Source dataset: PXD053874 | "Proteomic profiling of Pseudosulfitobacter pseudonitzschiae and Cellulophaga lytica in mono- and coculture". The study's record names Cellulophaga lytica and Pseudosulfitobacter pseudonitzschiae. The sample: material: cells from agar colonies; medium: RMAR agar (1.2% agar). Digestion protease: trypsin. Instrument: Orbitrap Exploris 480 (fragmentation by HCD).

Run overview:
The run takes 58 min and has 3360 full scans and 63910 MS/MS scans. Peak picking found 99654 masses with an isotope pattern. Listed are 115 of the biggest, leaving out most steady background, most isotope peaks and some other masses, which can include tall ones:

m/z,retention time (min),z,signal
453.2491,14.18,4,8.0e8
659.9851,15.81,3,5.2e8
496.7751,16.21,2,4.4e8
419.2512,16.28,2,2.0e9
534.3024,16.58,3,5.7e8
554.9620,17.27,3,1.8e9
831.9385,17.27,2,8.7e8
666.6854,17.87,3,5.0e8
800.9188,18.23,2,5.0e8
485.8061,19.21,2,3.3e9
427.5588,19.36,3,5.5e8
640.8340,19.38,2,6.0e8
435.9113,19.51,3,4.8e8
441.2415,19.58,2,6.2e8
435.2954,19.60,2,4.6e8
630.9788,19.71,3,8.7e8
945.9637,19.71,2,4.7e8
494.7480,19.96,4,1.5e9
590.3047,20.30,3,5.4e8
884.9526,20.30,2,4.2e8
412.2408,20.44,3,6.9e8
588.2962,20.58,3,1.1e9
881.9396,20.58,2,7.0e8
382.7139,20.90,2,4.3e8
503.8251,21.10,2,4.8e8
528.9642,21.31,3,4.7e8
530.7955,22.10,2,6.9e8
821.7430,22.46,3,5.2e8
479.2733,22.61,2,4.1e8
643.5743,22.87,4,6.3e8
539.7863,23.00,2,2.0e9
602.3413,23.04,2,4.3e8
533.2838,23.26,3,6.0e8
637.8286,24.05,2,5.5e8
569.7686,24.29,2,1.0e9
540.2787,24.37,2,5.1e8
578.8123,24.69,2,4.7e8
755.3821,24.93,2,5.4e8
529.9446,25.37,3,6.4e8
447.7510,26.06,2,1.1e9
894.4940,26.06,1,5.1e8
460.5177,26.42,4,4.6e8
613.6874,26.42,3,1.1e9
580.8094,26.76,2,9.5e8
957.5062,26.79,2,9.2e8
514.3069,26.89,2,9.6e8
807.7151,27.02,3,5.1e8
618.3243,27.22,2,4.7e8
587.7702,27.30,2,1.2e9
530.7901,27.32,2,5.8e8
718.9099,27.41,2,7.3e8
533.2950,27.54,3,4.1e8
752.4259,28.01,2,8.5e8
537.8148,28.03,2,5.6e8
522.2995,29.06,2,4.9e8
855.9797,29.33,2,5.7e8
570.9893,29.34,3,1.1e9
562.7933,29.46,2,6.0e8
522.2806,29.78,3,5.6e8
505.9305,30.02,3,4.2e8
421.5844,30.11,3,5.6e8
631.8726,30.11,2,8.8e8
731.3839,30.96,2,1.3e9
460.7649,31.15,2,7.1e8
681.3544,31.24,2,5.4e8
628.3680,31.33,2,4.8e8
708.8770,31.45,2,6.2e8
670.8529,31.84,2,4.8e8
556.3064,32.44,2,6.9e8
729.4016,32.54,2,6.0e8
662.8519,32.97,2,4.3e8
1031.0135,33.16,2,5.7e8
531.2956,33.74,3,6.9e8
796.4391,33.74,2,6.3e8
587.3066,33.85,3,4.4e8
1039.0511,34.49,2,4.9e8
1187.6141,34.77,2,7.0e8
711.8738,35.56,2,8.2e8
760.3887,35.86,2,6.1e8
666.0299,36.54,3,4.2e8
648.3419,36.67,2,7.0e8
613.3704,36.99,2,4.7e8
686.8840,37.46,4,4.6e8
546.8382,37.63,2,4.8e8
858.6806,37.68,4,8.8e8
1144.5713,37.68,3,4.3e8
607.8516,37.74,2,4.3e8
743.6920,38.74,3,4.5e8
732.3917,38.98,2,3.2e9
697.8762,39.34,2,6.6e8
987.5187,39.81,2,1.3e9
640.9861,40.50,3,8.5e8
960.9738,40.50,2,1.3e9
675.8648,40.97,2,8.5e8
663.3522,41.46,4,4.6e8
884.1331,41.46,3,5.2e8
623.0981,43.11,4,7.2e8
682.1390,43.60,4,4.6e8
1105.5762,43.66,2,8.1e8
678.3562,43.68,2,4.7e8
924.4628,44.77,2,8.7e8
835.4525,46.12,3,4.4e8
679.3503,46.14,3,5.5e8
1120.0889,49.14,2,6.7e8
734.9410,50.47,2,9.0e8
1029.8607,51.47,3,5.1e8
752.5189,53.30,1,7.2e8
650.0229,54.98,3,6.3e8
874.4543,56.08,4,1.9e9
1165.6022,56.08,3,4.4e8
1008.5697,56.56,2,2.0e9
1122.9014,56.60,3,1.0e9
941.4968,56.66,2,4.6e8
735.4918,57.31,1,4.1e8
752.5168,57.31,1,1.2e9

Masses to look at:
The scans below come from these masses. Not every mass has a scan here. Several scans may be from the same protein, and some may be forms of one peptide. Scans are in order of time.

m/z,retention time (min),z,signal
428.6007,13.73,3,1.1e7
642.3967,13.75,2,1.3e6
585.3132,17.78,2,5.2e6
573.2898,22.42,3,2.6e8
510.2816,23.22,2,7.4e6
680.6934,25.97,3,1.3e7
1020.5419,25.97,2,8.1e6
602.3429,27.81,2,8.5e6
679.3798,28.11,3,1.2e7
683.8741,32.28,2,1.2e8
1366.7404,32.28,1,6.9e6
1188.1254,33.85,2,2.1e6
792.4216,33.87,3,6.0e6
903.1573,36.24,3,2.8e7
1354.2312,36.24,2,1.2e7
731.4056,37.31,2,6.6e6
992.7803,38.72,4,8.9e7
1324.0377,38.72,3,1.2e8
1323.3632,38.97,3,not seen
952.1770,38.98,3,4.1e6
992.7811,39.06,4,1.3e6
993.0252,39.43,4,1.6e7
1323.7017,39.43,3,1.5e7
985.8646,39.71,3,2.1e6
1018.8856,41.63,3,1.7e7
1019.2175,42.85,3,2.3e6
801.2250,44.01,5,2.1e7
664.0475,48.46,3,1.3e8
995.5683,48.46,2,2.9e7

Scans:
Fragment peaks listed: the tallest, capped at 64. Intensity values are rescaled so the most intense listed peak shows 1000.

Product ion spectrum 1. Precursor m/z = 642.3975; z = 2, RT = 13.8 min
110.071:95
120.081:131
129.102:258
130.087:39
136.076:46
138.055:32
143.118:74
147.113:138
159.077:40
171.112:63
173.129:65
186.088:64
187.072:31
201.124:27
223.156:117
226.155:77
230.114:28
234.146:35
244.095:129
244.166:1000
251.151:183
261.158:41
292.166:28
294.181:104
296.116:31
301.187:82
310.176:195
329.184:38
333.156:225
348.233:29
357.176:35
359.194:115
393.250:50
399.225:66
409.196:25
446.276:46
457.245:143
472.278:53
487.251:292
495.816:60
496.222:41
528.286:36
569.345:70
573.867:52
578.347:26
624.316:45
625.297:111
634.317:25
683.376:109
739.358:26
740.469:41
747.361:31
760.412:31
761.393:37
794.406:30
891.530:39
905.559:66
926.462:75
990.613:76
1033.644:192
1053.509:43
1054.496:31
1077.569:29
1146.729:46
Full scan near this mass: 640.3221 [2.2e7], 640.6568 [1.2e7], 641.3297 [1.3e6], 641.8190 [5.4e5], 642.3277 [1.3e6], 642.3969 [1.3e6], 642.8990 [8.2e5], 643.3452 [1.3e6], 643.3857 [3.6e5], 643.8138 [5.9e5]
Candidate peptides:
- HLKGDKVIVFK, probability 99%
Source protein: Large ribosomal subunit protein bL21 (rplU, F0RE87)
Ions assigned: 110.07 Imm-H, 120.08 Imm-F, 129.10 y1-H2O, 130.09 y1-NH3, 147.11 y1, 223.16 a2, 251.15 b2, 294.18 y2, 393.25 y3, 446.28 b8++, 495.82 b9++, 569.35 b10++, 573.87 y10++, 905.56 y8, 990.61 b9, 1033.64 y9, 1146.73 y10

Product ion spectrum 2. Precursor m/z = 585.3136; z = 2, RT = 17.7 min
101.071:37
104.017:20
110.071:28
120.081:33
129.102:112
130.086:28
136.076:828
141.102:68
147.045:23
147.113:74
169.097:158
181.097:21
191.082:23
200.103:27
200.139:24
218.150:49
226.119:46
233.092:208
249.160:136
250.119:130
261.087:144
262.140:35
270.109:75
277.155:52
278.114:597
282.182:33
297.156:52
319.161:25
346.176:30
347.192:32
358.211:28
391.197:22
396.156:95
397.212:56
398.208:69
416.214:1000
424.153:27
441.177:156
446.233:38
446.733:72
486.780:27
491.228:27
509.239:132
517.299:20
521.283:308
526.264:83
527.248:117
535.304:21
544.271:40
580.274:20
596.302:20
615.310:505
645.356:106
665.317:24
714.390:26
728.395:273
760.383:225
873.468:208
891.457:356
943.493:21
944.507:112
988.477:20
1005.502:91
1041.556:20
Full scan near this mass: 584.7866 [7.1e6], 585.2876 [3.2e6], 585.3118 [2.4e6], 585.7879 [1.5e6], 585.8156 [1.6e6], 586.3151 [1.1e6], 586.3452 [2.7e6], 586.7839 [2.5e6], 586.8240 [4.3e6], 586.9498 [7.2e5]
Candidate peptides:
- GAPAIDGAAVEAK, probability 99%
Source protein: Large ribosomal subunit protein bL21 (rplU, F0RE87)
Ions assigned: 101.07 a2, 129.10 y1-H2O, 130.09 y1-NH3, 147.11 y1, 200.14 y2-H2O, 218.15 y2, 226.12 b3, 297.16 b4, 347.19 y3, 517.30 y5, 521.28 y11++, 645.36 y7, 760.38 y8, 873.47 y9, 944.51 y10, 1005.50 b12-H2O, 1041.56 y11

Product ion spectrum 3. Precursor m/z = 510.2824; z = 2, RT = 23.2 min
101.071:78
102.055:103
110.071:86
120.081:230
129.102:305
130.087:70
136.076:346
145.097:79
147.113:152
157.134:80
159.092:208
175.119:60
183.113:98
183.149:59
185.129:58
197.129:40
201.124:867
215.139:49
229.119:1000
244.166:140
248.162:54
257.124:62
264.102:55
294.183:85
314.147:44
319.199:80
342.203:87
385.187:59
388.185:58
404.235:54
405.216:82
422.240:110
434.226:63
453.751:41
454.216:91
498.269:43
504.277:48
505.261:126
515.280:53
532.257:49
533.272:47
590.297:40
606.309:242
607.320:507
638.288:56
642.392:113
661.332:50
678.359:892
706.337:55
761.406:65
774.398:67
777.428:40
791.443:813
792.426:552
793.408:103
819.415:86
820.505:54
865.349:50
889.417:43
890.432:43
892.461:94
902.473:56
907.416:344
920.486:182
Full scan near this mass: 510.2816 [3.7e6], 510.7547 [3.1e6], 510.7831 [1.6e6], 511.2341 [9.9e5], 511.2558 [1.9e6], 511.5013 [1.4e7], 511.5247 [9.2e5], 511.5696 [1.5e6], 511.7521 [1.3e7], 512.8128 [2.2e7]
Candidate peptides:
- VEIAGQQFK, probability 99%
Source protein: Large ribosomal subunit protein bL21 (rplU, F0RE87)
Ions assigned: 101.07 Imm-Q, 102.06 Imm-E, 120.08 Imm-F, 129.10 y1-H2O, 130.09 y1-NH3, 147.11 y1, 157.13 int IA-CO, 185.13 int IA, 201.12 a2, 229.12 b2, 257.12 int QQ, 294.18 y2, 314.15 int GQQ, 342.20 b3, 405.22 y3-NH3, 422.24 y3, 533.27 y4-NH3, 590.30 y5-NH3, 607.32 y5, 661.33 y6-NH3, 678.36 y6, 791.44 y7, 902.47 y8-H2O, 920.49 y8

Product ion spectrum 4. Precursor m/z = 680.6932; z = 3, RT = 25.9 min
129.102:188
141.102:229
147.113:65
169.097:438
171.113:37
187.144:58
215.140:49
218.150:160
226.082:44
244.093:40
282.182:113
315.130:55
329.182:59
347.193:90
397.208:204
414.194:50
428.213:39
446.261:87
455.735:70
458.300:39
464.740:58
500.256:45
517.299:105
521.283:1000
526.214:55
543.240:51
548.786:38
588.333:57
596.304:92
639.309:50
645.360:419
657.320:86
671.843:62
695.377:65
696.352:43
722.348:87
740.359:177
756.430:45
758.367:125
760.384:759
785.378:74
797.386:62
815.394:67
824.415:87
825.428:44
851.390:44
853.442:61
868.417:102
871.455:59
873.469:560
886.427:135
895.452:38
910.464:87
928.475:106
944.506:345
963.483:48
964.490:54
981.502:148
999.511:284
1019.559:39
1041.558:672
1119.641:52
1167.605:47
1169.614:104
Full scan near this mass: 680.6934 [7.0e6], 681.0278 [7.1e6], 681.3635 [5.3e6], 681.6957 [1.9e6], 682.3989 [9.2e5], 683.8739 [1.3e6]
Against scan 2, this peptide measures about 870.45 Da heavier. Shared peaks include scan 2's y3, y5, y7, y8, y9, y10, y11 and y11++. Moved by the same mass: scan 2's b4 to 1167.61 (b12 here).
Candidate peptides:
- ENGKDITIGAPAIDGAAVEAK, probability 99%
Source protein: Large ribosomal subunit protein bL21 (rplU, F0RE87)
Ions assigned: 129.10 y1-H2O, 141.10 int AP-CO, 147.11 y1, 169.10 int AP, 171.11 int IG, 187.14 int IT-CO, 215.14 int IT, 218.15 y2, 226.08 b2-H2O, 244.09 b2, 282.18 int PAI, 315.13 int DGAA, 329.18 y3-H2O, 347.19 y3, 397.21 int PAID, 446.26 y4, 455.74 b9-H2O++, 464.74 b9++, 500.26 b10++, 517.30 y5, 521.28 y11++, 548.79 b11++, 588.33 y6, 639.31 b6-H2O, 645.36 y7, 657.32 b6, 740.36 b7-H2O, 758.37 b7, 760.38 y8, 853.44 b8-H2O, 871.46 b8, 873.47 y9, 910.46 b9-H2O, 928.48 b9, 944.51 y10, 981.50 b10-H2O, 999.51 b10, 1041.56 y11, 1167.61 b12, 1169.61 y13

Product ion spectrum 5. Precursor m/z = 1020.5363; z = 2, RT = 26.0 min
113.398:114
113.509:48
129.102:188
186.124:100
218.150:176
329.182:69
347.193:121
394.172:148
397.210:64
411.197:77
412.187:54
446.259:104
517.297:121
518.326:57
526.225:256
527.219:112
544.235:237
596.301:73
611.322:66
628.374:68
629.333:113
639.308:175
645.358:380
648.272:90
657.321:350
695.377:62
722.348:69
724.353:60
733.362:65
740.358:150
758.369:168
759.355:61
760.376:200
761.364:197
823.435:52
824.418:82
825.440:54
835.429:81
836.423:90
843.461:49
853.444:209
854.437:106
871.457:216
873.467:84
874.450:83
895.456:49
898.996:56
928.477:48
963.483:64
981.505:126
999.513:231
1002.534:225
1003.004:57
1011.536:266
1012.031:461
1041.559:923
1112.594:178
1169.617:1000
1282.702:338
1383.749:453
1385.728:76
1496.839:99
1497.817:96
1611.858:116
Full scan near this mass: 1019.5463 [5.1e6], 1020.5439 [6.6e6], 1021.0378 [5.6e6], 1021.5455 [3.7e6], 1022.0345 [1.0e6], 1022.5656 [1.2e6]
The same neutral mass as scan 4, at another charge and at about the same time. The peaks in common include that scan's y2, y3, y4, y5, y7, y9, y11 and y13.
Candidate peptides:
- ENGKDITIGAPAIDGAAVEAK, probability 99%
Source protein: Large ribosomal subunit protein bL21 (rplU, F0RE87)
Ions assigned: 129.10 y1-H2O, 186.12 int GK, 218.15 y2, 329.18 y3-H2O, 347.19 y3, 397.21 int PAID, 411.20 b4-H2O, 412.19 b4-NH3, 446.26 y4, 517.30 y5, 526.23 b5-H2O, 544.24 b5, 639.31 b6-H2O, 645.36 y7, 657.32 b6, 740.36 b7-H2O, 758.37 b7, 843.46 a8, 853.44 b8-H2O, 871.46 b8, 873.47 y9, 899.00 y19++, 928.48 b9, 981.51 b10-H2O, 999.51 b10, 1011.54 p-H2O++, 1012.03 p-NH3++, 1041.56 y11, 1112.59 y12, 1169.62 y13, 1282.70 y14, 1383.75 y15, 1496.84 y16, 1611.86 y17

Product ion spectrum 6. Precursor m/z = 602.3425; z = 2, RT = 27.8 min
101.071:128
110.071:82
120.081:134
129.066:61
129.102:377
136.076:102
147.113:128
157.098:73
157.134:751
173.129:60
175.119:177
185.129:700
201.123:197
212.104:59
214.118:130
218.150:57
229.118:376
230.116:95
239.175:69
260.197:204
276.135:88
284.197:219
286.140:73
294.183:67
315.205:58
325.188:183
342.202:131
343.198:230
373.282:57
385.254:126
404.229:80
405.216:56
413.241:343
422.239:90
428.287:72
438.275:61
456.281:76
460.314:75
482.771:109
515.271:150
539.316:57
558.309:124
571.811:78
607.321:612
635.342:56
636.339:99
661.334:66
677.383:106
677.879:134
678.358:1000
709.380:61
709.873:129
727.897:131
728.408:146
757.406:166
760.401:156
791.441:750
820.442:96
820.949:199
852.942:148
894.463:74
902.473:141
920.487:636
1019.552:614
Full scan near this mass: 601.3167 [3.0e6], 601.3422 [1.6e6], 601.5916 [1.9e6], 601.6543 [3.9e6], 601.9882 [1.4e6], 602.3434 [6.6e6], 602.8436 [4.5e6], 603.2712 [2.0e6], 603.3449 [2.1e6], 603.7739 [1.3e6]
Relative to scan 3, this peptide measures about 184.12 Da heavier. The peaks in common include scan 3's y1, y2, y3, y5, y6, y7 and y8. Shifted by that mass: that scan's b2 to 413.24 (b4 here).
Candidate peptides:
- AIVEIAGQQFK, probability 99%
Source protein: Large ribosomal subunit protein bL21 (rplU, F0RE87)
Ions assigned: 101.07 Imm-Q, 120.08 Imm-F, 129.07 int AG, 129.10 y1-H2O, 147.11 y1, 157.13 a2, 185.13 b2, 201.12 int VE-CO, 229.12 int VE, 276.14 int QF, 284.20 b3, 294.18 y2, 342.20 int IVE, 404.23 y3-H2O, 405.22 y3-NH3, 413.24 b4, 422.24 y3, 558.31 y10-NH3++, 607.32 y5, 661.33 y6-NH3, 678.36 y6, 791.44 y7, 902.47 y8-H2O, 920.49 y8, 1019.55 y9

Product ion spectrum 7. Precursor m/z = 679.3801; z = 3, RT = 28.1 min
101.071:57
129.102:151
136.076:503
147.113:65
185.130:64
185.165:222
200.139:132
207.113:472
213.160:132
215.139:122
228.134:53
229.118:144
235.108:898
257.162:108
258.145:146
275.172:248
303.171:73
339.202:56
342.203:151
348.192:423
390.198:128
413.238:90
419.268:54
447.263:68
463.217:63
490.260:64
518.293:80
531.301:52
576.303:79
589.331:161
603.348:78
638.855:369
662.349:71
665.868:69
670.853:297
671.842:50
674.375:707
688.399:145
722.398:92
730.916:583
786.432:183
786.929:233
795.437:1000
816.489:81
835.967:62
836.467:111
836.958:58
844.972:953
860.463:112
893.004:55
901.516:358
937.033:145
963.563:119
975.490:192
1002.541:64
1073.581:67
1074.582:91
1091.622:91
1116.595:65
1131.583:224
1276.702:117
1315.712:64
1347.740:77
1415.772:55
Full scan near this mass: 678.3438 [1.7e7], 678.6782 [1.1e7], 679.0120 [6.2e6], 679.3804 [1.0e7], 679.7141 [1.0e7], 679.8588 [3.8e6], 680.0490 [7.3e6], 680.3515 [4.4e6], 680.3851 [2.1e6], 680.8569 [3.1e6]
Candidate peptides:
- YAIVEIAGQQFKVAKDQK, probability 99%
Source protein: Large ribosomal subunit protein bL21 (rplU, F0RE87)
Ions assigned: 101.07 Imm-Q, 129.10 y1-H2O, 136.08 Imm-Y, 147.11 y1, 185.13 int AI, 185.17 int IV-CO, 200.14 int AK, 207.11 a2, 213.16 int IV, 229.12 int VE, 235.11 b2, 257.16 y2-H2O, 258.15 y2-NH3, 275.17 y2, 342.20 int IVE, 348.19 b3, 390.20 y3, 413.24 int AIVE, 419.27 a4, 447.26 b4, 518.29 y4, 576.30 b5, 589.33 y5, 638.86 y11++, 665.87 b12-H2O++, 674.38 y12++, 688.40 y6, 722.40 y13-NH3++, 730.92 y13++, 786.43 y14-H2O++, 786.93 y14-NH3++, 795.44 y14++, 816.49 y7, 835.97 y15-H2O++, 836.47 y15-H2O++ 13C, 844.97 y15++, 893.00 y16-NH3++, 901.52 y16++, 937.03 y17++, 963.56 y8, 1091.62 y9, 1276.70 y11, 1347.74 y12

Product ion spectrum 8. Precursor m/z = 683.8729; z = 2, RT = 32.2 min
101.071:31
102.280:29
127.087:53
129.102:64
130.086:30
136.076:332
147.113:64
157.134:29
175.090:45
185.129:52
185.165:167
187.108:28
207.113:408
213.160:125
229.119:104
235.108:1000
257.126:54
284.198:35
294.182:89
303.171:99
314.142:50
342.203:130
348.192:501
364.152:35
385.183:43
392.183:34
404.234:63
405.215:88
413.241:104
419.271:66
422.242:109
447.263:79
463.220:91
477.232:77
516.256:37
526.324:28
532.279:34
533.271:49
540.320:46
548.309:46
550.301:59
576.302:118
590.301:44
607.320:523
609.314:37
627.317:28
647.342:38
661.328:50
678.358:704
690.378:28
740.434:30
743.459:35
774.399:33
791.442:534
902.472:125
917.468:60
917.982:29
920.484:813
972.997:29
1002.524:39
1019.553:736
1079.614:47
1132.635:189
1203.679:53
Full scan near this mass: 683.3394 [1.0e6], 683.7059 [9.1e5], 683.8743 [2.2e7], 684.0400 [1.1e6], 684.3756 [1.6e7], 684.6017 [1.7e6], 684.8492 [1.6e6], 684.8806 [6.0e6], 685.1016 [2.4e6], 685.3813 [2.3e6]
Against scan 6, this peptide measures about 163.06 Da heavier. Shared peaks include scan 6's y1, y2, y3, y5, y6, y7, y8 and y9. Moved by the same mass: scan 6's b2 to 348.19 (b3 here), b3 to 447.26 (b4 here), b4 to 576.30 (b5 here).
Candidate peptides:
- YAIVEIAGQQFK, probability 99%
Source protein: Large ribosomal subunit protein bL21 (rplU, F0RE87)
Ions assigned: 101.07 Imm-Q, 129.10 y1-H2O, 130.09 y1-NH3, 136.08 Imm-Y, 147.11 y1, 157.13 int AI-CO, 185.13 int AI, 185.17 int IV-CO, 207.11 a2, 213.16 int IV, 229.12 int VE, 235.11 b2, 257.13 int QQ, 284.20 int AIV, 294.18 y2, 342.20 int IVE, 348.19 b3, 385.18 int AGQQ, 405.22 y3-NH3, 413.24 int AIVE, 422.24 y3, 447.26 b4, 533.27 y4-NH3, 548.31 a5, 550.30 y4, 576.30 b5, 607.32 y5, 661.33 y6-NH3, 678.36 y6, 791.44 y7, 902.47 y8-H2O, 920.48 y8, 1002.52 y9-NH3, 1019.55 y9, 1132.64 y10, 1203.68 y11

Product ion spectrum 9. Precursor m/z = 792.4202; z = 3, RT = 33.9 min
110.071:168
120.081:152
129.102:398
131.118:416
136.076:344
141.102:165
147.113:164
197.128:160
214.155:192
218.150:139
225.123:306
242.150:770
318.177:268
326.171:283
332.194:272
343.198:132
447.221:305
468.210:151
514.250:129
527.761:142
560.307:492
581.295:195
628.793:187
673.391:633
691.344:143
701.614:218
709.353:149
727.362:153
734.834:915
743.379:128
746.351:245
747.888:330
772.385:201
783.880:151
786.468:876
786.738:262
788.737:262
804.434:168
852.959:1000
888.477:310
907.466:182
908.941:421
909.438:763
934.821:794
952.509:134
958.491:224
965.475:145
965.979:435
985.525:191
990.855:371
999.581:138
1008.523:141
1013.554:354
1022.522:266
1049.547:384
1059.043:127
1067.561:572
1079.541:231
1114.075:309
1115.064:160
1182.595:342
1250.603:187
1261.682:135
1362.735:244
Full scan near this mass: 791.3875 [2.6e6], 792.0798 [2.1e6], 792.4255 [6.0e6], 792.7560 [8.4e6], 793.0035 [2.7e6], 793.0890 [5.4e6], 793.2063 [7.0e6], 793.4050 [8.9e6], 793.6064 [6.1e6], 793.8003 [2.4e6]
Candidate peptides:
- LQTEEGQKVTFDNVLLLENGK, probability 99%
Source protein: Large ribosomal subunit protein bL21 (rplU, F0RE87)
Ions assigned: 120.08 Imm-F, 129.10 y1-H2O, 147.11 y1, 214.16 a2, 225.12 b2-NH3, 242.15 b2, 318.18 y3, 326.17 b3-NH3, 343.20 b3, 447.22 y4, 560.31 y5, 673.39 y6, 786.47 y7, 786.74 p-NH3+++, 952.51 y17++, 999.58 y9, 1008.52 y18-NH3++, 1059.04 y19-NH3++, 1067.56 y19++, 1115.06 b20++, 1261.68 y11, 1362.74 y12

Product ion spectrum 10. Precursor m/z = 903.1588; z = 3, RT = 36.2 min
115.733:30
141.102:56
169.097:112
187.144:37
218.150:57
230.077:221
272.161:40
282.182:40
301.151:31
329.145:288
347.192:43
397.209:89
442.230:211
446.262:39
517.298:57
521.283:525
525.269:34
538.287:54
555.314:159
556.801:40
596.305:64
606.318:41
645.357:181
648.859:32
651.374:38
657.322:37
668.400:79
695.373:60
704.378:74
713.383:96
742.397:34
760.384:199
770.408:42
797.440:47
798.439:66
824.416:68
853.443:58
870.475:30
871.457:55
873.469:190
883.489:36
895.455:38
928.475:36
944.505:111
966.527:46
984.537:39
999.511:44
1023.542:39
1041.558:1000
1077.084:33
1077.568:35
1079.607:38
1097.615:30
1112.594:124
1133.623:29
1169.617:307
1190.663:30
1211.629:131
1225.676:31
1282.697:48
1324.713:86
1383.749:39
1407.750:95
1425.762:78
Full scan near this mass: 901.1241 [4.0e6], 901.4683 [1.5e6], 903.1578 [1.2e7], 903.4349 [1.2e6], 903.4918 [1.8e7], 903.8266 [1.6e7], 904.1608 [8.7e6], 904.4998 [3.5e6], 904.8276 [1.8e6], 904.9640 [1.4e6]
Relative to scan 5, this peptide measures about 667.40 Da heavier. The peaks in common include that scan's y5, y7, y9, y11, y12, y13, y14 and y15. Moved by the same mass: scan 5's b5 to 1211.63 (b11 here), b6 to 1324.71 (b12 here), b7 to 1425.76 (b13 here).
Candidate peptides:
- DNVLLLENGKDITIGAPAIDGAAVEAK, probability 99%
Source protein: Large ribosomal subunit protein bL21 (rplU, F0RE87)
Ions assigned: 141.10 int AP-CO, 169.10 int AP, 218.15 y2, 230.08 b2, 272.16 int TIG, 282.18 int PAI, 301.15 a3, 329.15 b3, 347.19 y3, 397.21 int PAID, 442.23 b4, 446.26 y4, 517.30 y5, 521.28 y11++, 525.27 int PAIDGA, 538.29 b5-NH3, 555.31 b5, 556.80 y12++, 606.32 b11++, 645.36 y7, 651.37 b6-NH3, 668.40 b6, 704.38 b13-H2O++, 713.38 b13++, 760.38 y8, 797.44 b7, 798.44 b15++, 870.48 y18++, 873.47 y9, 944.51 y10, 1023.54 y11-H2O, 1041.56 y11, 1077.08 y22++, 1112.59 y12, 1133.62 y23++, 1169.62 y13, 1211.63 b11, 1282.70 y14, 1324.71 b12, 1383.75 y15, 1407.75 b13-H2O, 1425.76 b13

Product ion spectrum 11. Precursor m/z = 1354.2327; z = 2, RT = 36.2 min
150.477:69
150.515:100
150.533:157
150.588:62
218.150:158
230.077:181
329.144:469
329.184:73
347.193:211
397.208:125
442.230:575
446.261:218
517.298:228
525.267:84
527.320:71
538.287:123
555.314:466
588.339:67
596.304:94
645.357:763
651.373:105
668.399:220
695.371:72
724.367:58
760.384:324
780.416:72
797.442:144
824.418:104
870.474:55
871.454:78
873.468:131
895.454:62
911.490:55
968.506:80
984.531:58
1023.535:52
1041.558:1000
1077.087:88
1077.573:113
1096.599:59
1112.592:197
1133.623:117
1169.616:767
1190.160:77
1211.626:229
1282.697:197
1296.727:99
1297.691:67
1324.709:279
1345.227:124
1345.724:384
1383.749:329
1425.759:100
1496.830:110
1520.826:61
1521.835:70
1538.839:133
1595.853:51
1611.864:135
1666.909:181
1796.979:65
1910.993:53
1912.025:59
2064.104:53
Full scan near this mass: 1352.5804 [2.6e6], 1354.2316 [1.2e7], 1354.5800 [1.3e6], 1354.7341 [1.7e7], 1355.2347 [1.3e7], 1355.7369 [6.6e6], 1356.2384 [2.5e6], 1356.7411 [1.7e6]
The same neutral mass as scan 10, at another charge and at about the same time. The peaks in common include that scan's y9, y11, y12, y13, y14, y15, y18++ and y23++.
Candidate peptides:
- DNVLLLENGKDITIGAPAIDGAAVEAK, probability 99%
Source protein: Large ribosomal subunit protein bL21 (rplU, F0RE87)
Ions assigned: 218.15 y2, 230.08 b2, 329.14 b3, 329.18 y3-H2O, 347.19 y3, 397.21 int PAID, 442.23 b4, 446.26 y4, 517.30 y5, 525.27 int PAIDGA, 527.32 a5, 538.29 b5-NH3, 555.31 b5, 588.34 y6, 645.36 y7, 651.37 b6-NH3, 668.40 b6, 760.38 y8, 780.42 b7-NH3, 797.44 b7, 870.47 y18++, 873.47 y9, 911.49 b8, 968.51 b9, 1041.56 y11, 1096.60 b10, 1112.59 y12, 1133.62 y23++, 1169.62 y13, 1190.16 y24++, 1211.63 b11, 1282.70 y14, 1296.73 y26++, 1324.71 b12, 1345.23 p-H2O++, 1345.72 p-NH3++, 1383.75 y15, 1425.76 b13, 1496.83 y16, 1520.83 b14-H2O, 1521.84 b14-H2O 13C, 1538.84 b14, 1595.85 b15, 1611.86 y17, 1666.91 b16, 1796.98 y19

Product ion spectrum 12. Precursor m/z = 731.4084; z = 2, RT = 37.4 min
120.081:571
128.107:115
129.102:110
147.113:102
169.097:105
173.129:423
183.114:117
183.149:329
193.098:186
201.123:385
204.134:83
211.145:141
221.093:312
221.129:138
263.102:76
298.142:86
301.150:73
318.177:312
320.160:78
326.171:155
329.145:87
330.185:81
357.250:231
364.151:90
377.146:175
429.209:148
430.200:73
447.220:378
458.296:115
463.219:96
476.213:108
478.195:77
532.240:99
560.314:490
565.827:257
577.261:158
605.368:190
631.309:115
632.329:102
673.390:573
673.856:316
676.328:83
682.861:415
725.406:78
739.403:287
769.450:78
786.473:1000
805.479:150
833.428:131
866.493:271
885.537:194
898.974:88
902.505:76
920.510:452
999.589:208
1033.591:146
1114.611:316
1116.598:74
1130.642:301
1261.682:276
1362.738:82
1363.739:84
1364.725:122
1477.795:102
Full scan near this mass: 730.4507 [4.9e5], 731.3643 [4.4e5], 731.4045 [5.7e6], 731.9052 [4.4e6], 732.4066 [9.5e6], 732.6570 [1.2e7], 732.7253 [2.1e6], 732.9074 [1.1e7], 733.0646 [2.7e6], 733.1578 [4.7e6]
Relative to scan 9, the neutral mass is about 913.44 Da lighter. Recurring here: that scan's y1, y3, y4, y6, y7, y9, y11 and y12.
Candidate peptides:
- VTFDNVLLLENGK, probability 90%
Source protein: Large ribosomal subunit protein bL21 (rplU, F0RE87)
Ions assigned: 120.08 Imm-F, 129.10 y1-H2O, 147.11 y1, 173.13 a2, 183.11 b2-H2O, 201.12 b2, 204.13 y2, 263.10 int FD, 301.15 y3-NH3, 318.18 y3, 329.15 int DNV, 330.19 b3-H2O, 364.15 int TFD, 377.15 int FDN, 429.21 y4-H2O, 430.20 y4-NH3, 447.22 y4, 463.22 b4, 476.21 int FDNV, 478.20 int TFDN, 577.26 b5, 673.39 y6, 676.33 b6, 769.45 y7-NH3, 786.47 y7, 885.54 y8, 902.51 b8, 999.59 y9, 1114.61 y10, 1261.68 y11, 1362.74 y12, 1363.74 y12 13C
Another precursor seems to contribute: GYVPAEENKKPGAAIGTIPIDSIFTPIK/4 at m/z 732.41, with 221.09 b2, 320.16 b3, 357.25 y3, 458.30 y4, 605.37 y5, 805.48 y7, 920.51 y8, 1033.59 y9, 1130.64 y10

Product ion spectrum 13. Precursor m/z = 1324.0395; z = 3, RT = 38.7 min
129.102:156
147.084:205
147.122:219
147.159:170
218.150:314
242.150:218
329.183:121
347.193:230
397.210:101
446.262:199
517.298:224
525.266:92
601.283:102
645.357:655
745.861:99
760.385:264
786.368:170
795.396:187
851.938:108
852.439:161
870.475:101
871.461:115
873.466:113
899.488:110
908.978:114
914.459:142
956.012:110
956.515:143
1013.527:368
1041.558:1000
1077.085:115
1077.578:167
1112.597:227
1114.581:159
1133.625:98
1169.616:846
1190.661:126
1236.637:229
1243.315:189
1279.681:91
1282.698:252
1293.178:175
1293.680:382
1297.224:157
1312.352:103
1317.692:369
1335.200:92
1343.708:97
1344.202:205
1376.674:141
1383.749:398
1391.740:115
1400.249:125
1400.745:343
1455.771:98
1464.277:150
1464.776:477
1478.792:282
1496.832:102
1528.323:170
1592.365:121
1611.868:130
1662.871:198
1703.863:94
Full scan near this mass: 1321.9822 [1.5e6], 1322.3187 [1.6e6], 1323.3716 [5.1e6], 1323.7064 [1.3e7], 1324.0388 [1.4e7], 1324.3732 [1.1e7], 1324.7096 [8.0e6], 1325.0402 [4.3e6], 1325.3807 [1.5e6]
Candidate peptides:
- LQTEEGQKVTFDNVLLLENGKDITIGAPAIDGAAVEAK picked at isotope +2, probability 70%
- LQTEEGQKVTFDNVLLLEN(+0.98)GKDITIGAPAIDGAAVEAK picked at isotope +1, probability 30%
Source protein: Large ribosomal subunit protein bL21 (rplU, F0RE87)
Ions assigned for the first candidate: 129.10 y1-H2O, 218.15 y2, 242.15 b2, 329.18 y3-H2O, 347.19 y3, 397.21 int PAID, 446.26 y4, 517.30 y5, 525.27 int PAIDGA, 601.28 b5, 645.36 y7, 745.86 b13++, 760.39 y8, 786.37 b7, 795.40 b14++, 851.94 b15++, 852.44 b15++ 13C, 870.48 y18++, 873.47 y9, 914.46 b8, 956.01 y20++, 956.52 b17-NH3++, 1013.53 b9, 1041.56 y11, 1077.09 y22++, 1077.58 y22++ 13C, 1112.60 y12, 1114.58 b10, 1133.63 y23++, 1169.62 y13, 1236.64 b22++, 1282.70 y14, 1293.18 b23++, 1293.68 b23++ 13C, 1317.69 p-NH3+++, 1335.20 b24-NH3++, 1343.71 b24++, 1344.20 b24++ 13C, 1376.67 b12, 1383.75 y15, 1391.74 b25-NH3++, 1400.25 b25++, 1400.75 b25++ 13C, 1455.77 b27-NH3++, 1464.28 b27++, 1464.78 b27++ 13C, 1496.83 y16, 1611.87 y17

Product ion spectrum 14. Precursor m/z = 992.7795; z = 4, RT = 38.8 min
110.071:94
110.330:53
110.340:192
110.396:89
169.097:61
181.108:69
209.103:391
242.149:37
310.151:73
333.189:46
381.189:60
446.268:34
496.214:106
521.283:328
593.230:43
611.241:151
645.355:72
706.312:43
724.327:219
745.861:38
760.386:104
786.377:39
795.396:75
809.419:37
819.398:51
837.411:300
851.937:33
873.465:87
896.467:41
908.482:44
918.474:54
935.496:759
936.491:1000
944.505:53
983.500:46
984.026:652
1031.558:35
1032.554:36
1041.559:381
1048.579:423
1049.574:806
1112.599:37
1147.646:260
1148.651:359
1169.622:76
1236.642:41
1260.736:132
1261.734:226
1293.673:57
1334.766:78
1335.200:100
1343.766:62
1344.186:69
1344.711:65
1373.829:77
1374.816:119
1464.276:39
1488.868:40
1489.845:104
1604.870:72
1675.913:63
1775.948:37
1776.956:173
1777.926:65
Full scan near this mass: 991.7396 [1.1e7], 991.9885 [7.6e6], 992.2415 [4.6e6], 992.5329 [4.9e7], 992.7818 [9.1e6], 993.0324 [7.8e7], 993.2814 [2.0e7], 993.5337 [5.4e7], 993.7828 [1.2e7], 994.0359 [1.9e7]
Against scan 10, the neutral mass is about 1260.63 Da heavier. Recurring here: scan 10's y7, y8, y9, y10, y11, y11++, y12 and y13. Moved by the same mass, divided by the ion's charge: scan 10's b11++ to 1236.64 (b22++ here).
Candidate peptides:
- LQTEEGQKVTFDNVLLLENGKDITIGAPAIDGAAVEAK, probability 90%
Source protein: Large ribosomal subunit protein bL21 (rplU, F0RE87)
Ions assigned: 242.15 b2, 446.27 y4, 521.28 y11++, 645.36 y7, 745.86 b13++, 760.39 y8, 786.38 b7, 795.40 b14++, 851.94 b15++, 873.47 y9, 908.48 b16++, 944.51 y10, 1032.55 b29+++, 1041.56 y11, 1112.60 y12, 1169.62 y13, 1236.64 b22++, 1335.20 b24-NH3++, 1464.28 b27++, 1604.87 b30++, 1675.91 y33-NH3++
Another precursor seems to contribute: HATADDLLVLPASSFIGTR/2 at m/z 992.53, with 209.10 b2, 310.15 b3, 333.19 y3, 381.19 b4, 496.21 b5, 611.24 b6, 724.33 b7, 837.41 b8, 935.50 y9, 1048.58 y10, 1147.65 y11, 1260.74 y12, 1373.83 y13, 1775.95 y17

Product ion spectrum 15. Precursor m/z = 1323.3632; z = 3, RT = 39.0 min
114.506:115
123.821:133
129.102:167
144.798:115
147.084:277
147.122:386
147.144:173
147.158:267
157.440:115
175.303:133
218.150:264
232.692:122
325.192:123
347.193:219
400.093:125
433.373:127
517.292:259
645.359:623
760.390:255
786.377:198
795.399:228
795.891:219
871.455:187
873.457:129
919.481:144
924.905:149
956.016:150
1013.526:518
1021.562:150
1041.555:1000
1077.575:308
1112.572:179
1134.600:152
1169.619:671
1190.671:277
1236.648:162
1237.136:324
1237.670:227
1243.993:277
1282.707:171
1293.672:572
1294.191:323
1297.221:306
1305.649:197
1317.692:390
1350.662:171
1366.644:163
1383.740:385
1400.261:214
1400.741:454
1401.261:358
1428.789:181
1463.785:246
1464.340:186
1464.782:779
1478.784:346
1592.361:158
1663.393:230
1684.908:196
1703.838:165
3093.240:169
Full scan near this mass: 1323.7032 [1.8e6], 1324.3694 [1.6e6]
Same neutral mass as scan 14, at another charge and at about the same time. Shared peaks include that scan's b7, b14++, b22++, y7, y8, y9, y11 and y13.
Candidate peptides:
- LQTEEGQKVTFDNVLLLENGKDITIGAPAIDGAAVEAK, probability 90%
Source protein: Large ribosomal subunit protein bL21 (rplU, F0RE87)
Ions assigned: 129.10 y1-H2O, 218.15 y2, 325.19 b3-H2O, 347.19 y3, 517.29 y5, 645.36 y7, 760.39 y8, 786.38 b7, 795.40 b14++, 873.46 y9, 956.02 y20++, 1013.53 b9, 1041.56 y11, 1077.58 b19-H2O++, 1169.62 y13, 1236.65 b22++, 1282.71 y14, 1317.69 p-NH3+++, 1383.74 y15, 1400.26 b25++

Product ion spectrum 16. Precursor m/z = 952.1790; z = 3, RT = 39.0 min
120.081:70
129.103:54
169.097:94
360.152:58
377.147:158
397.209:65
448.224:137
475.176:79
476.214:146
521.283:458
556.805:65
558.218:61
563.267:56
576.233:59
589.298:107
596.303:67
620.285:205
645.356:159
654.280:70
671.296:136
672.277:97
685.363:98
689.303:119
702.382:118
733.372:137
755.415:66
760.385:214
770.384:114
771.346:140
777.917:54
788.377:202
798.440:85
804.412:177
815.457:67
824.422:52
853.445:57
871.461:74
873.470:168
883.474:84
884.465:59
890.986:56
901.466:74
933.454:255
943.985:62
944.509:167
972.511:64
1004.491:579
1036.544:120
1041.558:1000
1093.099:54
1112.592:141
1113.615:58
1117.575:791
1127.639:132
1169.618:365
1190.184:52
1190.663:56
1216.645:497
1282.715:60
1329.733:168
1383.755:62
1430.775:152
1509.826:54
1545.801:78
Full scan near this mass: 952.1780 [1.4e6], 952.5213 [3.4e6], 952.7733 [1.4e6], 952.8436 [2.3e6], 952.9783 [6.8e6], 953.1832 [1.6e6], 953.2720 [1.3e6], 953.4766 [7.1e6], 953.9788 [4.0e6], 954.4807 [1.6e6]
Against scan 10, this peptide measures about 147.06 Da heavier. Shared peaks include that scan's y8, y9, y11, y11++, y12, y12++, y13 and y15. Moved by the same mass: that scan's b2 to 377.15 (b3 here), b3 to 476.21 (b4 here), b4 to 589.30 (b5 here), b5 to 702.38 (b6 here), b7 to 944.51 (b8 here).
Candidate peptides:
- FDNVLLLENGKDITIGAPAIDGAAVEAK, probability 99%
Source protein: Large ribosomal subunit protein bL21 (rplU, F0RE87)
Ions assigned: 120.08 Imm-F, 129.10 y1-H2O, 377.15 b3, 397.21 int PAID, 476.21 b4, 521.28 y11++, 556.81 y12++, 589.30 b5, 645.36 y7, 685.36 b6-NH3, 702.38 b6, 760.39 y8, 777.92 b14-H2O++, 798.44 b7-NH3, 873.47 y9, 944.51 b8, 1041.56 y11, 1112.59 y12, 1169.62 y13, 1383.76 y15

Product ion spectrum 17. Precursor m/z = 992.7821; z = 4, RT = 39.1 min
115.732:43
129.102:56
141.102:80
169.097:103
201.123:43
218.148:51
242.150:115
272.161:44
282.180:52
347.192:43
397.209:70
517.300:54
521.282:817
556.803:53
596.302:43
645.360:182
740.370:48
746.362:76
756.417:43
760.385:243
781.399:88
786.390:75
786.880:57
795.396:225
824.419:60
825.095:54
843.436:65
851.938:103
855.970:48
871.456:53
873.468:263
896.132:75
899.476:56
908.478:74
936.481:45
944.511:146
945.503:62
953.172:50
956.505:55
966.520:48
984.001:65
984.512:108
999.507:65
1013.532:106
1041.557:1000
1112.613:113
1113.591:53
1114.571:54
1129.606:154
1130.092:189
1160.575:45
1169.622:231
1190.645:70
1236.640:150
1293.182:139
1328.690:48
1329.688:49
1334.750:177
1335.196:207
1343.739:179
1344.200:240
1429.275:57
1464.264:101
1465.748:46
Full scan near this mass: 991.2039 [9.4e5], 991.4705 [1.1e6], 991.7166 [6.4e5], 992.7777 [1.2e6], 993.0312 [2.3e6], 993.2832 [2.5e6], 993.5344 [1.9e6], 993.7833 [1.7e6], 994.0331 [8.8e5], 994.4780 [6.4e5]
Same precursor as scan 14 and at about the same time. Recurring here: scan 14's y7, y8, y9, y10, y11, y11++, y12 and y13.
Candidate peptides:
- LQTEEGQKVTFDNVLLLENGKDITIGAPAIDGAAVEAK, probability 99%
Source protein: Large ribosomal subunit protein bL21 (rplU, F0RE87)
Ions assigned: 129.10 y1-H2O, 141.10 int AP-CO, 169.10 int AP, 201.12 y2-NH3, 218.15 y2, 242.15 b2, 272.16 int TIG, 282.18 int PAI, 347.19 y3, 397.21 int PAID, 517.30 y5, 521.28 y11++, 556.80 y12++, 645.36 y7, 760.39 y8, 786.39 b14-H2O++, 786.88 b14-NH3++, 795.40 b14++, 843.44 b15-NH3++, 851.94 b15++, 873.47 y9, 896.13 b24+++, 899.48 b16-H2O++, 908.48 b16++, 944.51 y10, 956.51 b17-NH3++, 1013.53 b9, 1041.56 y11, 1112.61 y12, 1114.57 b10, 1169.62 y13, 1236.64 b22++, 1293.18 b23++, 1335.20 b24-NH3++, 1464.26 b27++

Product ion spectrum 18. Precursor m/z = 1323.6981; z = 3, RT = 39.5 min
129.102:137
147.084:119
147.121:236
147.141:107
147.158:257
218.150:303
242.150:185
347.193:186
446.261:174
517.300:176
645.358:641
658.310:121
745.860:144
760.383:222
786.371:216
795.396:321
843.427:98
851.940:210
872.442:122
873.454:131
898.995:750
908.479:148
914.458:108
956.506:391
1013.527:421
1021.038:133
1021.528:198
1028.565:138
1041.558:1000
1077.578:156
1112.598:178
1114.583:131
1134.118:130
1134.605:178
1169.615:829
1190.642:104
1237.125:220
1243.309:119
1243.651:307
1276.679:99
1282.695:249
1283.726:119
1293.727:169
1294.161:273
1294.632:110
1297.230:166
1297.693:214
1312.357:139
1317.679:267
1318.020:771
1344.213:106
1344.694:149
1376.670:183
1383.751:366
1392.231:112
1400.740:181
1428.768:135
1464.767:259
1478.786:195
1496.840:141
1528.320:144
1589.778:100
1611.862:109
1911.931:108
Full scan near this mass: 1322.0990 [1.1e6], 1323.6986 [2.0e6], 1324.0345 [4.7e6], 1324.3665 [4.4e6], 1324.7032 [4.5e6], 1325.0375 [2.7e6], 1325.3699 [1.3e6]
Compared with scan 17, the neutral mass is about 0.97 Da heavier. Recurring here: that scan's y2, y3, y5, y7, y8, y11, y12 and y13. Moved by the same mass, divided by the ion's charge: scan 17's b22++ to 1237.13, b27++ to 1464.77.
Candidate peptides:
- LQTEEGQKVTFDNVLLLEN(+0.98)GKDITIGAPAIDGAAVEAK, probability 98%
Source protein: Large ribosomal subunit protein bL21 (rplU, F0RE87)
Ions assigned: 129.10 y1-H2O, 218.15 y2, 242.15 b2, 347.19 y3, 446.26 y4, 517.30 y5, 645.36 y7, 658.31 b6, 745.86 b13++, 760.38 y8, 786.37 b7, 795.40 b14++, 843.43 b15-NH3++, 851.94 b15++, 899.00 y19++, 908.48 b16++, 914.46 b8, 956.51 y20++, 1013.53 b9, 1021.04 y21++, 1041.56 y11, 1077.58 y22++, 1112.60 y12, 1114.58 b10, 1134.12 y23++, 1169.62 y13, 1190.64 y24++, 1237.13 b22++, 1243.31 y36+++, 1243.65 b11-H2O, 1282.70 y14, 1317.68 p-H2O+++, 1318.02 p-NH3+++, 1344.21 b24++, 1376.67 b12, 1383.75 y15, 1392.23 b25-NH3++, 1400.74 b25++, 1464.77 b27++, 1478.79 y29++, 1496.84 y16, 1528.32 y30++, 1589.78 b14, 1611.86 y17

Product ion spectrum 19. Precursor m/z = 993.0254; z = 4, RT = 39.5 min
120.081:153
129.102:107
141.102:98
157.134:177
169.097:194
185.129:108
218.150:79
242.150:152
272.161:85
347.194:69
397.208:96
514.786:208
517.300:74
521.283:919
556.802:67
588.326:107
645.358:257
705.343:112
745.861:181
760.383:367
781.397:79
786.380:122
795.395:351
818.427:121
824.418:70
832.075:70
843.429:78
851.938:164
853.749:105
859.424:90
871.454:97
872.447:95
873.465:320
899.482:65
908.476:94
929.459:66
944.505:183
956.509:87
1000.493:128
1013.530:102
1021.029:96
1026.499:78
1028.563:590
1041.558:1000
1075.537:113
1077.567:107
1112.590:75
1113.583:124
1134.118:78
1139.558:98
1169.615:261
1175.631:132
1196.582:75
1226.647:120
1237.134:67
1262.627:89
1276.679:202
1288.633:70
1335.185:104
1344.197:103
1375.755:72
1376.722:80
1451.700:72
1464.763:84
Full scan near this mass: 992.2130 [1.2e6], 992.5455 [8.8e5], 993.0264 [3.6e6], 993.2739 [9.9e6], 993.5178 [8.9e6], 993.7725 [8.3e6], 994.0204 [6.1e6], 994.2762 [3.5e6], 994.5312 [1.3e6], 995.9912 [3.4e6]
Same neutral mass as scan 18, at another charge and at about the same time. Recurring here: that scan's y8, y11, y12, y13, y20++, y21++, y22++ and y23++.
Candidate peptides:
- LQTEEGQKVTFDNVLLLEN(+0.98)GKDITIGAPAIDGAAVEAK, probability 75%
- another sequence or form, probability 25%
Source protein: Large ribosomal subunit protein bL21 (rplU, F0RE87), if the peptide is right
Ions assigned: 120.08 Imm-F, 129.10 y1-H2O, 141.10 int AP-CO, 157.13 int AI-CO, 169.10 int AP, 185.13 int AI, 218.15 y2, 242.15 b2, 272.16 int TIG, 347.19 y3, 397.21 int PAID, 517.30 y5, 521.28 y11++, 556.80 y12++, 645.36 y7, 745.86 b13++, 760.38 y8, 786.38 b14-H2O++, 795.40 b14++, 843.43 b15-NH3++, 851.94 b15++, 873.47 y9, 899.48 b16-H2O++, 908.48 b16++, 944.51 y10, 956.51 y20++, 1013.53 b9, 1021.03 y21++, 1041.56 y11, 1077.57 y22++, 1112.59 y12, 1134.12 y23++, 1169.62 y13, 1237.13 b22++, 1335.19 b24-H2O++, 1344.20 b24++, 1464.76 b27++

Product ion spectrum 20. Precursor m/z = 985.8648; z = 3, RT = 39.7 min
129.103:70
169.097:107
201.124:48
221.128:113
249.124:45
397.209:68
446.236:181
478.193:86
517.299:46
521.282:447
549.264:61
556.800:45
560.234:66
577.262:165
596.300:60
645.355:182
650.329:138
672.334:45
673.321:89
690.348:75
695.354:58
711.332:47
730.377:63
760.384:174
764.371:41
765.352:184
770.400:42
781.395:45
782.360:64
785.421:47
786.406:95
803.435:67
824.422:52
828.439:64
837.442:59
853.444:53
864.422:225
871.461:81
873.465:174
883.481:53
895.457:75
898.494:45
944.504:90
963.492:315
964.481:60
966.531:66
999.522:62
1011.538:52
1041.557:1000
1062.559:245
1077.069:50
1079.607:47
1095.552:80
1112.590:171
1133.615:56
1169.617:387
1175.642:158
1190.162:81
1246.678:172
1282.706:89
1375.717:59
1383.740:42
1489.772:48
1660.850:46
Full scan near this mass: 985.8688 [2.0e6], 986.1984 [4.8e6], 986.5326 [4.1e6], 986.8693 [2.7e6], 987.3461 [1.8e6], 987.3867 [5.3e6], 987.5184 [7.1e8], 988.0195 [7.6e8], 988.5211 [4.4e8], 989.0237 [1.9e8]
Against scan 16, this peptide measures about 101.06 Da heavier. The peaks in common include scan 16's y8, y9, y11, y11++, y12, y12++, y13 and y15. Shifted by that mass: scan 16's b3 to 478.19 (b4 here), b4 to 577.26 (b5 here), b5 to 690.35 (b6 here), b6 to 803.44 (b7 here).
Candidate peptides:
- TFDNVLLLENGKDITIGAPAIDGAAVEAK, probability 99%
Source protein: Large ribosomal subunit protein bL21 (rplU, F0RE87)
Ions assigned: 129.10 y1-H2O, 169.10 int AP, 201.12 y2-NH3, 221.13 a2, 249.12 b2, 397.21 int PAID, 478.19 b4, 517.30 y5, 521.28 y11++, 549.26 a5, 556.80 y12++, 560.23 b5-NH3, 577.26 b5, 645.36 y7, 672.33 b6-H2O, 673.32 b6-NH3, 690.35 b6, 730.38 b13++, 760.38 y8, 785.42 b7-H2O, 786.41 b7-NH3, 803.44 b7, 828.44 b15-H2O++, 837.44 b15++, 873.47 y9, 898.49 b8-H2O, 944.50 y10, 1011.54 y21-H2O++, 1041.56 y11, 1077.07 y22++, 1112.59 y12, 1133.62 y23++, 1169.62 y13, 1190.16 y24++, 1282.71 y14, 1383.74 y15

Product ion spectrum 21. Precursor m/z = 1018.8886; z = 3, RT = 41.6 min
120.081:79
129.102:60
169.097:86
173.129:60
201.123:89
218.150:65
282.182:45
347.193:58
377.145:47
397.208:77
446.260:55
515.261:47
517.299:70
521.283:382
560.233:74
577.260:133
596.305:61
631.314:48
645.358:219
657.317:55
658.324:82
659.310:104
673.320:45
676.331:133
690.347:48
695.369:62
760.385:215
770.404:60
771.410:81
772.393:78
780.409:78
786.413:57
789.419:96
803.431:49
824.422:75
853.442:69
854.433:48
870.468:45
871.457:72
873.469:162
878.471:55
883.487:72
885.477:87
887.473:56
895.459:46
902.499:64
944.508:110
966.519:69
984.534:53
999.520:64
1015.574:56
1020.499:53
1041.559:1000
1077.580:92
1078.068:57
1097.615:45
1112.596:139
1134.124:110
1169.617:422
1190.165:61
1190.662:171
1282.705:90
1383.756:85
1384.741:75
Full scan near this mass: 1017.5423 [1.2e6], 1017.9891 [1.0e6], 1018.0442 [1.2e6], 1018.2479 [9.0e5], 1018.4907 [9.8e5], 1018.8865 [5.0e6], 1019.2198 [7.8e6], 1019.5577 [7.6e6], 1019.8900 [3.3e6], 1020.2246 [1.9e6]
Compared with scan 20, the neutral mass is about 99.07 Da heavier. Shared peaks include that scan's y10, y11, y11++, y12, y13, y14, y15 and y24++. Moved by the same mass: scan 20's b4 to 577.26 (b5 here), b5 to 676.33 (b6 here), b6 to 789.42 (b7 here), b7 to 902.50 (b8 here).
Candidate peptides:
- VTFDNVLLLENGKDITIGAPAIDGAAVEAK, probability 99%
Source protein: Large ribosomal subunit protein bL21 (rplU, F0RE87)
Ions assigned: 120.08 Imm-F, 129.10 y1-H2O, 169.10 int AP, 173.13 a2, 201.12 b2, 218.15 y2, 282.18 int PAI, 347.19 y3, 377.15 int FDN, 397.21 int PAID, 446.26 y4, 517.30 y5, 521.28 y11++, 560.23 b5-NH3, 577.26 b5, 645.36 y7, 658.32 b6-H2O, 659.31 b6-NH3, 676.33 b6, 760.39 y8, 771.41 b7-H2O, 772.39 b7-NH3, 789.42 b7, 873.47 y9, 878.47 b16-NH3++, 885.48 b8-NH3, 902.50 b8, 944.51 y10, 1015.57 b9, 1041.56 y11, 1112.60 y12, 1169.62 y13, 1190.17 y24++, 1282.71 y14, 1383.76 y15

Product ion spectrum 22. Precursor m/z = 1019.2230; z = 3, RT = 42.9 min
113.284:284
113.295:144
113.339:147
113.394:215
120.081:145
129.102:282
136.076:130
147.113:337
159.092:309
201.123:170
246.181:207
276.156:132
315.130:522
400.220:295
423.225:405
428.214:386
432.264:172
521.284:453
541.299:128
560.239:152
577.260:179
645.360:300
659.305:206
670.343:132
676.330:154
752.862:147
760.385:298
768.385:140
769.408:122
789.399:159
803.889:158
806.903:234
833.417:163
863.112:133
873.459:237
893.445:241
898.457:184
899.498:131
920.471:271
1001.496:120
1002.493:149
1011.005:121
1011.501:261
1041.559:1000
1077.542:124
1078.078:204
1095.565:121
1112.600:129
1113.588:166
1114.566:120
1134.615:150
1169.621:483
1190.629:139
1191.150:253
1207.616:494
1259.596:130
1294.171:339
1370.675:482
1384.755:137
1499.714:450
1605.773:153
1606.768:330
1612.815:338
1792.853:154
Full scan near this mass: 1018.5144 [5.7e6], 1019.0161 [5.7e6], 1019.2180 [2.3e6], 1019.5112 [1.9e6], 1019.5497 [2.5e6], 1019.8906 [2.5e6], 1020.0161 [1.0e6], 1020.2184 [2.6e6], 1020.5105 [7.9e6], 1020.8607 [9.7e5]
Candidate peptides:
- VTFDNVLLLENGKDITIGAPAIDGAAVEAK picked at isotope +1, probability 85%
- another sequence or form, probability 15%
Source protein: Large ribosomal subunit protein bL21 (rplU, F0RE87)
Ions assigned: 120.08 Imm-F, 129.10 y1-H2O, 147.11 y1, 201.12 b2, 315.13 int DGAA, 521.28 y11++, 560.24 b5-NH3, 577.26 b5, 645.36 y7, 659.31 b6-NH3, 676.33 b6, 760.39 y8, 873.46 y9, 1041.56 y11, 1095.57 y12-NH3, 1112.60 y12, 1169.62 y13

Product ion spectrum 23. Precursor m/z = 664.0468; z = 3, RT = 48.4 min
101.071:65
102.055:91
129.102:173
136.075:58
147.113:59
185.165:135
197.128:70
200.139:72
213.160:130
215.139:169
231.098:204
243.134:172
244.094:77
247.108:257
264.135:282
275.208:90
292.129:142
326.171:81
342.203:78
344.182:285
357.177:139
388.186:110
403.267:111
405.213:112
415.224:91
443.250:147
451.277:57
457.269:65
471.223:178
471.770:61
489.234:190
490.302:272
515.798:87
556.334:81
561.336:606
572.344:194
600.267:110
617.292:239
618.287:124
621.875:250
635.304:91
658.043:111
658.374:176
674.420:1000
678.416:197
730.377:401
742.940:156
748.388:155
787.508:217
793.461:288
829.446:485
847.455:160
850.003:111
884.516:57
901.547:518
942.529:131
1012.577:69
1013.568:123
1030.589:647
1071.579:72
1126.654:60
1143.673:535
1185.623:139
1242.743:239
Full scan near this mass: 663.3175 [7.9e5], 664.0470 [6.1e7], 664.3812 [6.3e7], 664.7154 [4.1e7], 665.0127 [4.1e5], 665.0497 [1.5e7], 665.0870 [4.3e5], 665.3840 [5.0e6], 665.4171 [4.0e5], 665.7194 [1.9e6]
Candidate peptides:
- QYLTEIVIENILASGAKK, probability 99%
Source protein: Large ribosomal subunit protein bL21 (rplU, F0RE87)
Ions assigned: 101.07 a1, 102.06 Imm-E, 129.10 y1-H2O, 136.08 Imm-Y, 147.11 y1, 185.17 int IV-CO, 197.13 int LT-H2O, 200.14 int AK, 213.16 int IV, 215.14 int LT, 231.10 int TE, 243.13 int EI, 244.09 int EN, 264.14 a2, 275.21 y2, 292.13 b2, 326.17 int LTE-H2O, 342.20 int EIV, 344.18 int LTE, 357.18 int IEN, 388.19 b3-NH3, 403.27 y4, 405.21 b3, 443.25 int TEIV, 451.28 y9++, 457.27 int LTEI, 489.23 b4-NH3, 490.30 y5, 515.80 y10++, 561.34 y6, 572.34 y11++, 617.29 b5-H2O, 621.88 y12++, 635.30 b5, 658.04 p-H2O+++, 658.37 p-NH3+++, 674.42 y7, 678.42 y13++, 730.38 b6-H2O, 742.94 y14++, 748.39 b6, 787.51 y8, 793.46 y15++, 829.45 b7-H2O, 847.46 b7, 850.00 y16++, 884.52 y9-NH3, 901.55 y9, 942.53 b8-H2O, 1012.58 y10-H2O, 1013.57 y10-NH3, 1030.59 y10, 1071.58 b9-H2O, 1126.65 y11-NH3, 1143.67 y11, 1185.62 b10-H2O, 1242.74 y12

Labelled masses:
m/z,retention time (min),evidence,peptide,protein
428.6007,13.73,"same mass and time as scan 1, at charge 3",HLKGDKVIVFK,rplU
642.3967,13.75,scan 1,HLKGDKVIVFK,rplU
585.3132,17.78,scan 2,GAPAIDGAAVEAK,rplU
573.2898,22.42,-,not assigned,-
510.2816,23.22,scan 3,VEIAGQQFK,rplU
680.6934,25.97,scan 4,ENGKDITIGAPAIDGAAVEAK,rplU
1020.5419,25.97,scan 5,ENGKDITIGAPAIDGAAVEAK,rplU
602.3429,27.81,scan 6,AIVEIAGQQFK,rplU
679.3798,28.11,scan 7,YAIVEIAGQQFKVAKDQK,rplU
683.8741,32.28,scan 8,YAIVEIAGQQFK,rplU
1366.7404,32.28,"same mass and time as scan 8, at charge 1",YAIVEIAGQQFK,rplU
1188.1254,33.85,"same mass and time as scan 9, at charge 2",LQTEEGQKVTFDNVLLLENGK,rplU
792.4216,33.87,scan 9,LQTEEGQKVTFDNVLLLENGK,rplU
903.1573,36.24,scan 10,DNVLLLENGKDITIGAPAIDGAAVEAK,rplU
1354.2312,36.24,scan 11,DNVLLLENGKDITIGAPAIDGAAVEAK,rplU
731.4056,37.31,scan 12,VTFDNVLLLENGK,rplU
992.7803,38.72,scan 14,LQTEEGQKVTFDNVLLLENGKDITIGAPAIDGAAVEAK,rplU
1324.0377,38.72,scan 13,LQTEEGQKVTFDNVLLLENGKDITIGAPAIDGAAVEAK picked at isotope +2 (uncertain),rplU
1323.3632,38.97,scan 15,LQTEEGQKVTFDNVLLLENGKDITIGAPAIDGAAVEAK,rplU
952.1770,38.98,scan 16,FDNVLLLENGKDITIGAPAIDGAAVEAK,rplU
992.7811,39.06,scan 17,LQTEEGQKVTFDNVLLLENGKDITIGAPAIDGAAVEAK,rplU
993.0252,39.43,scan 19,LQTEEGQKVTFDNVLLLEN(+0.98)GKDITIGAPAIDGAAVEAK (uncertain),"rplU, if the peptide is right"
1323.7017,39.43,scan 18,LQTEEGQKVTFDNVLLLEN(+0.98)GKDITIGAPAIDGAAVEAK,rplU
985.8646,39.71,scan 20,TFDNVLLLENGKDITIGAPAIDGAAVEAK,rplU
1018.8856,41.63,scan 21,VTFDNVLLLENGKDITIGAPAIDGAAVEAK,rplU
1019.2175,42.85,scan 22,VTFDNVLLLENGKDITIGAPAIDGAAVEAK picked at isotope +1,rplU
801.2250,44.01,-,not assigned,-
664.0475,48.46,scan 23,QYLTEIVIENILASGAKK,rplU
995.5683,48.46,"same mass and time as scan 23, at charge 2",QYLTEIVIENILASGAKK,rplU

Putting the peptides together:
- Scans 1, 2, 3, 4, 5, 6, 7, 8, 9, 10, 11, 12, 13, 14, 15, 16, 17, 18, 20, 21, 22 and 23: 15 peptides of Large ribosomal subunit protein bL21 (rplU, F0RE87). These scans cover residues 2-19, 25-62, 66-76 and 91-108 of its 212 residues. Scan 19 may belong here too.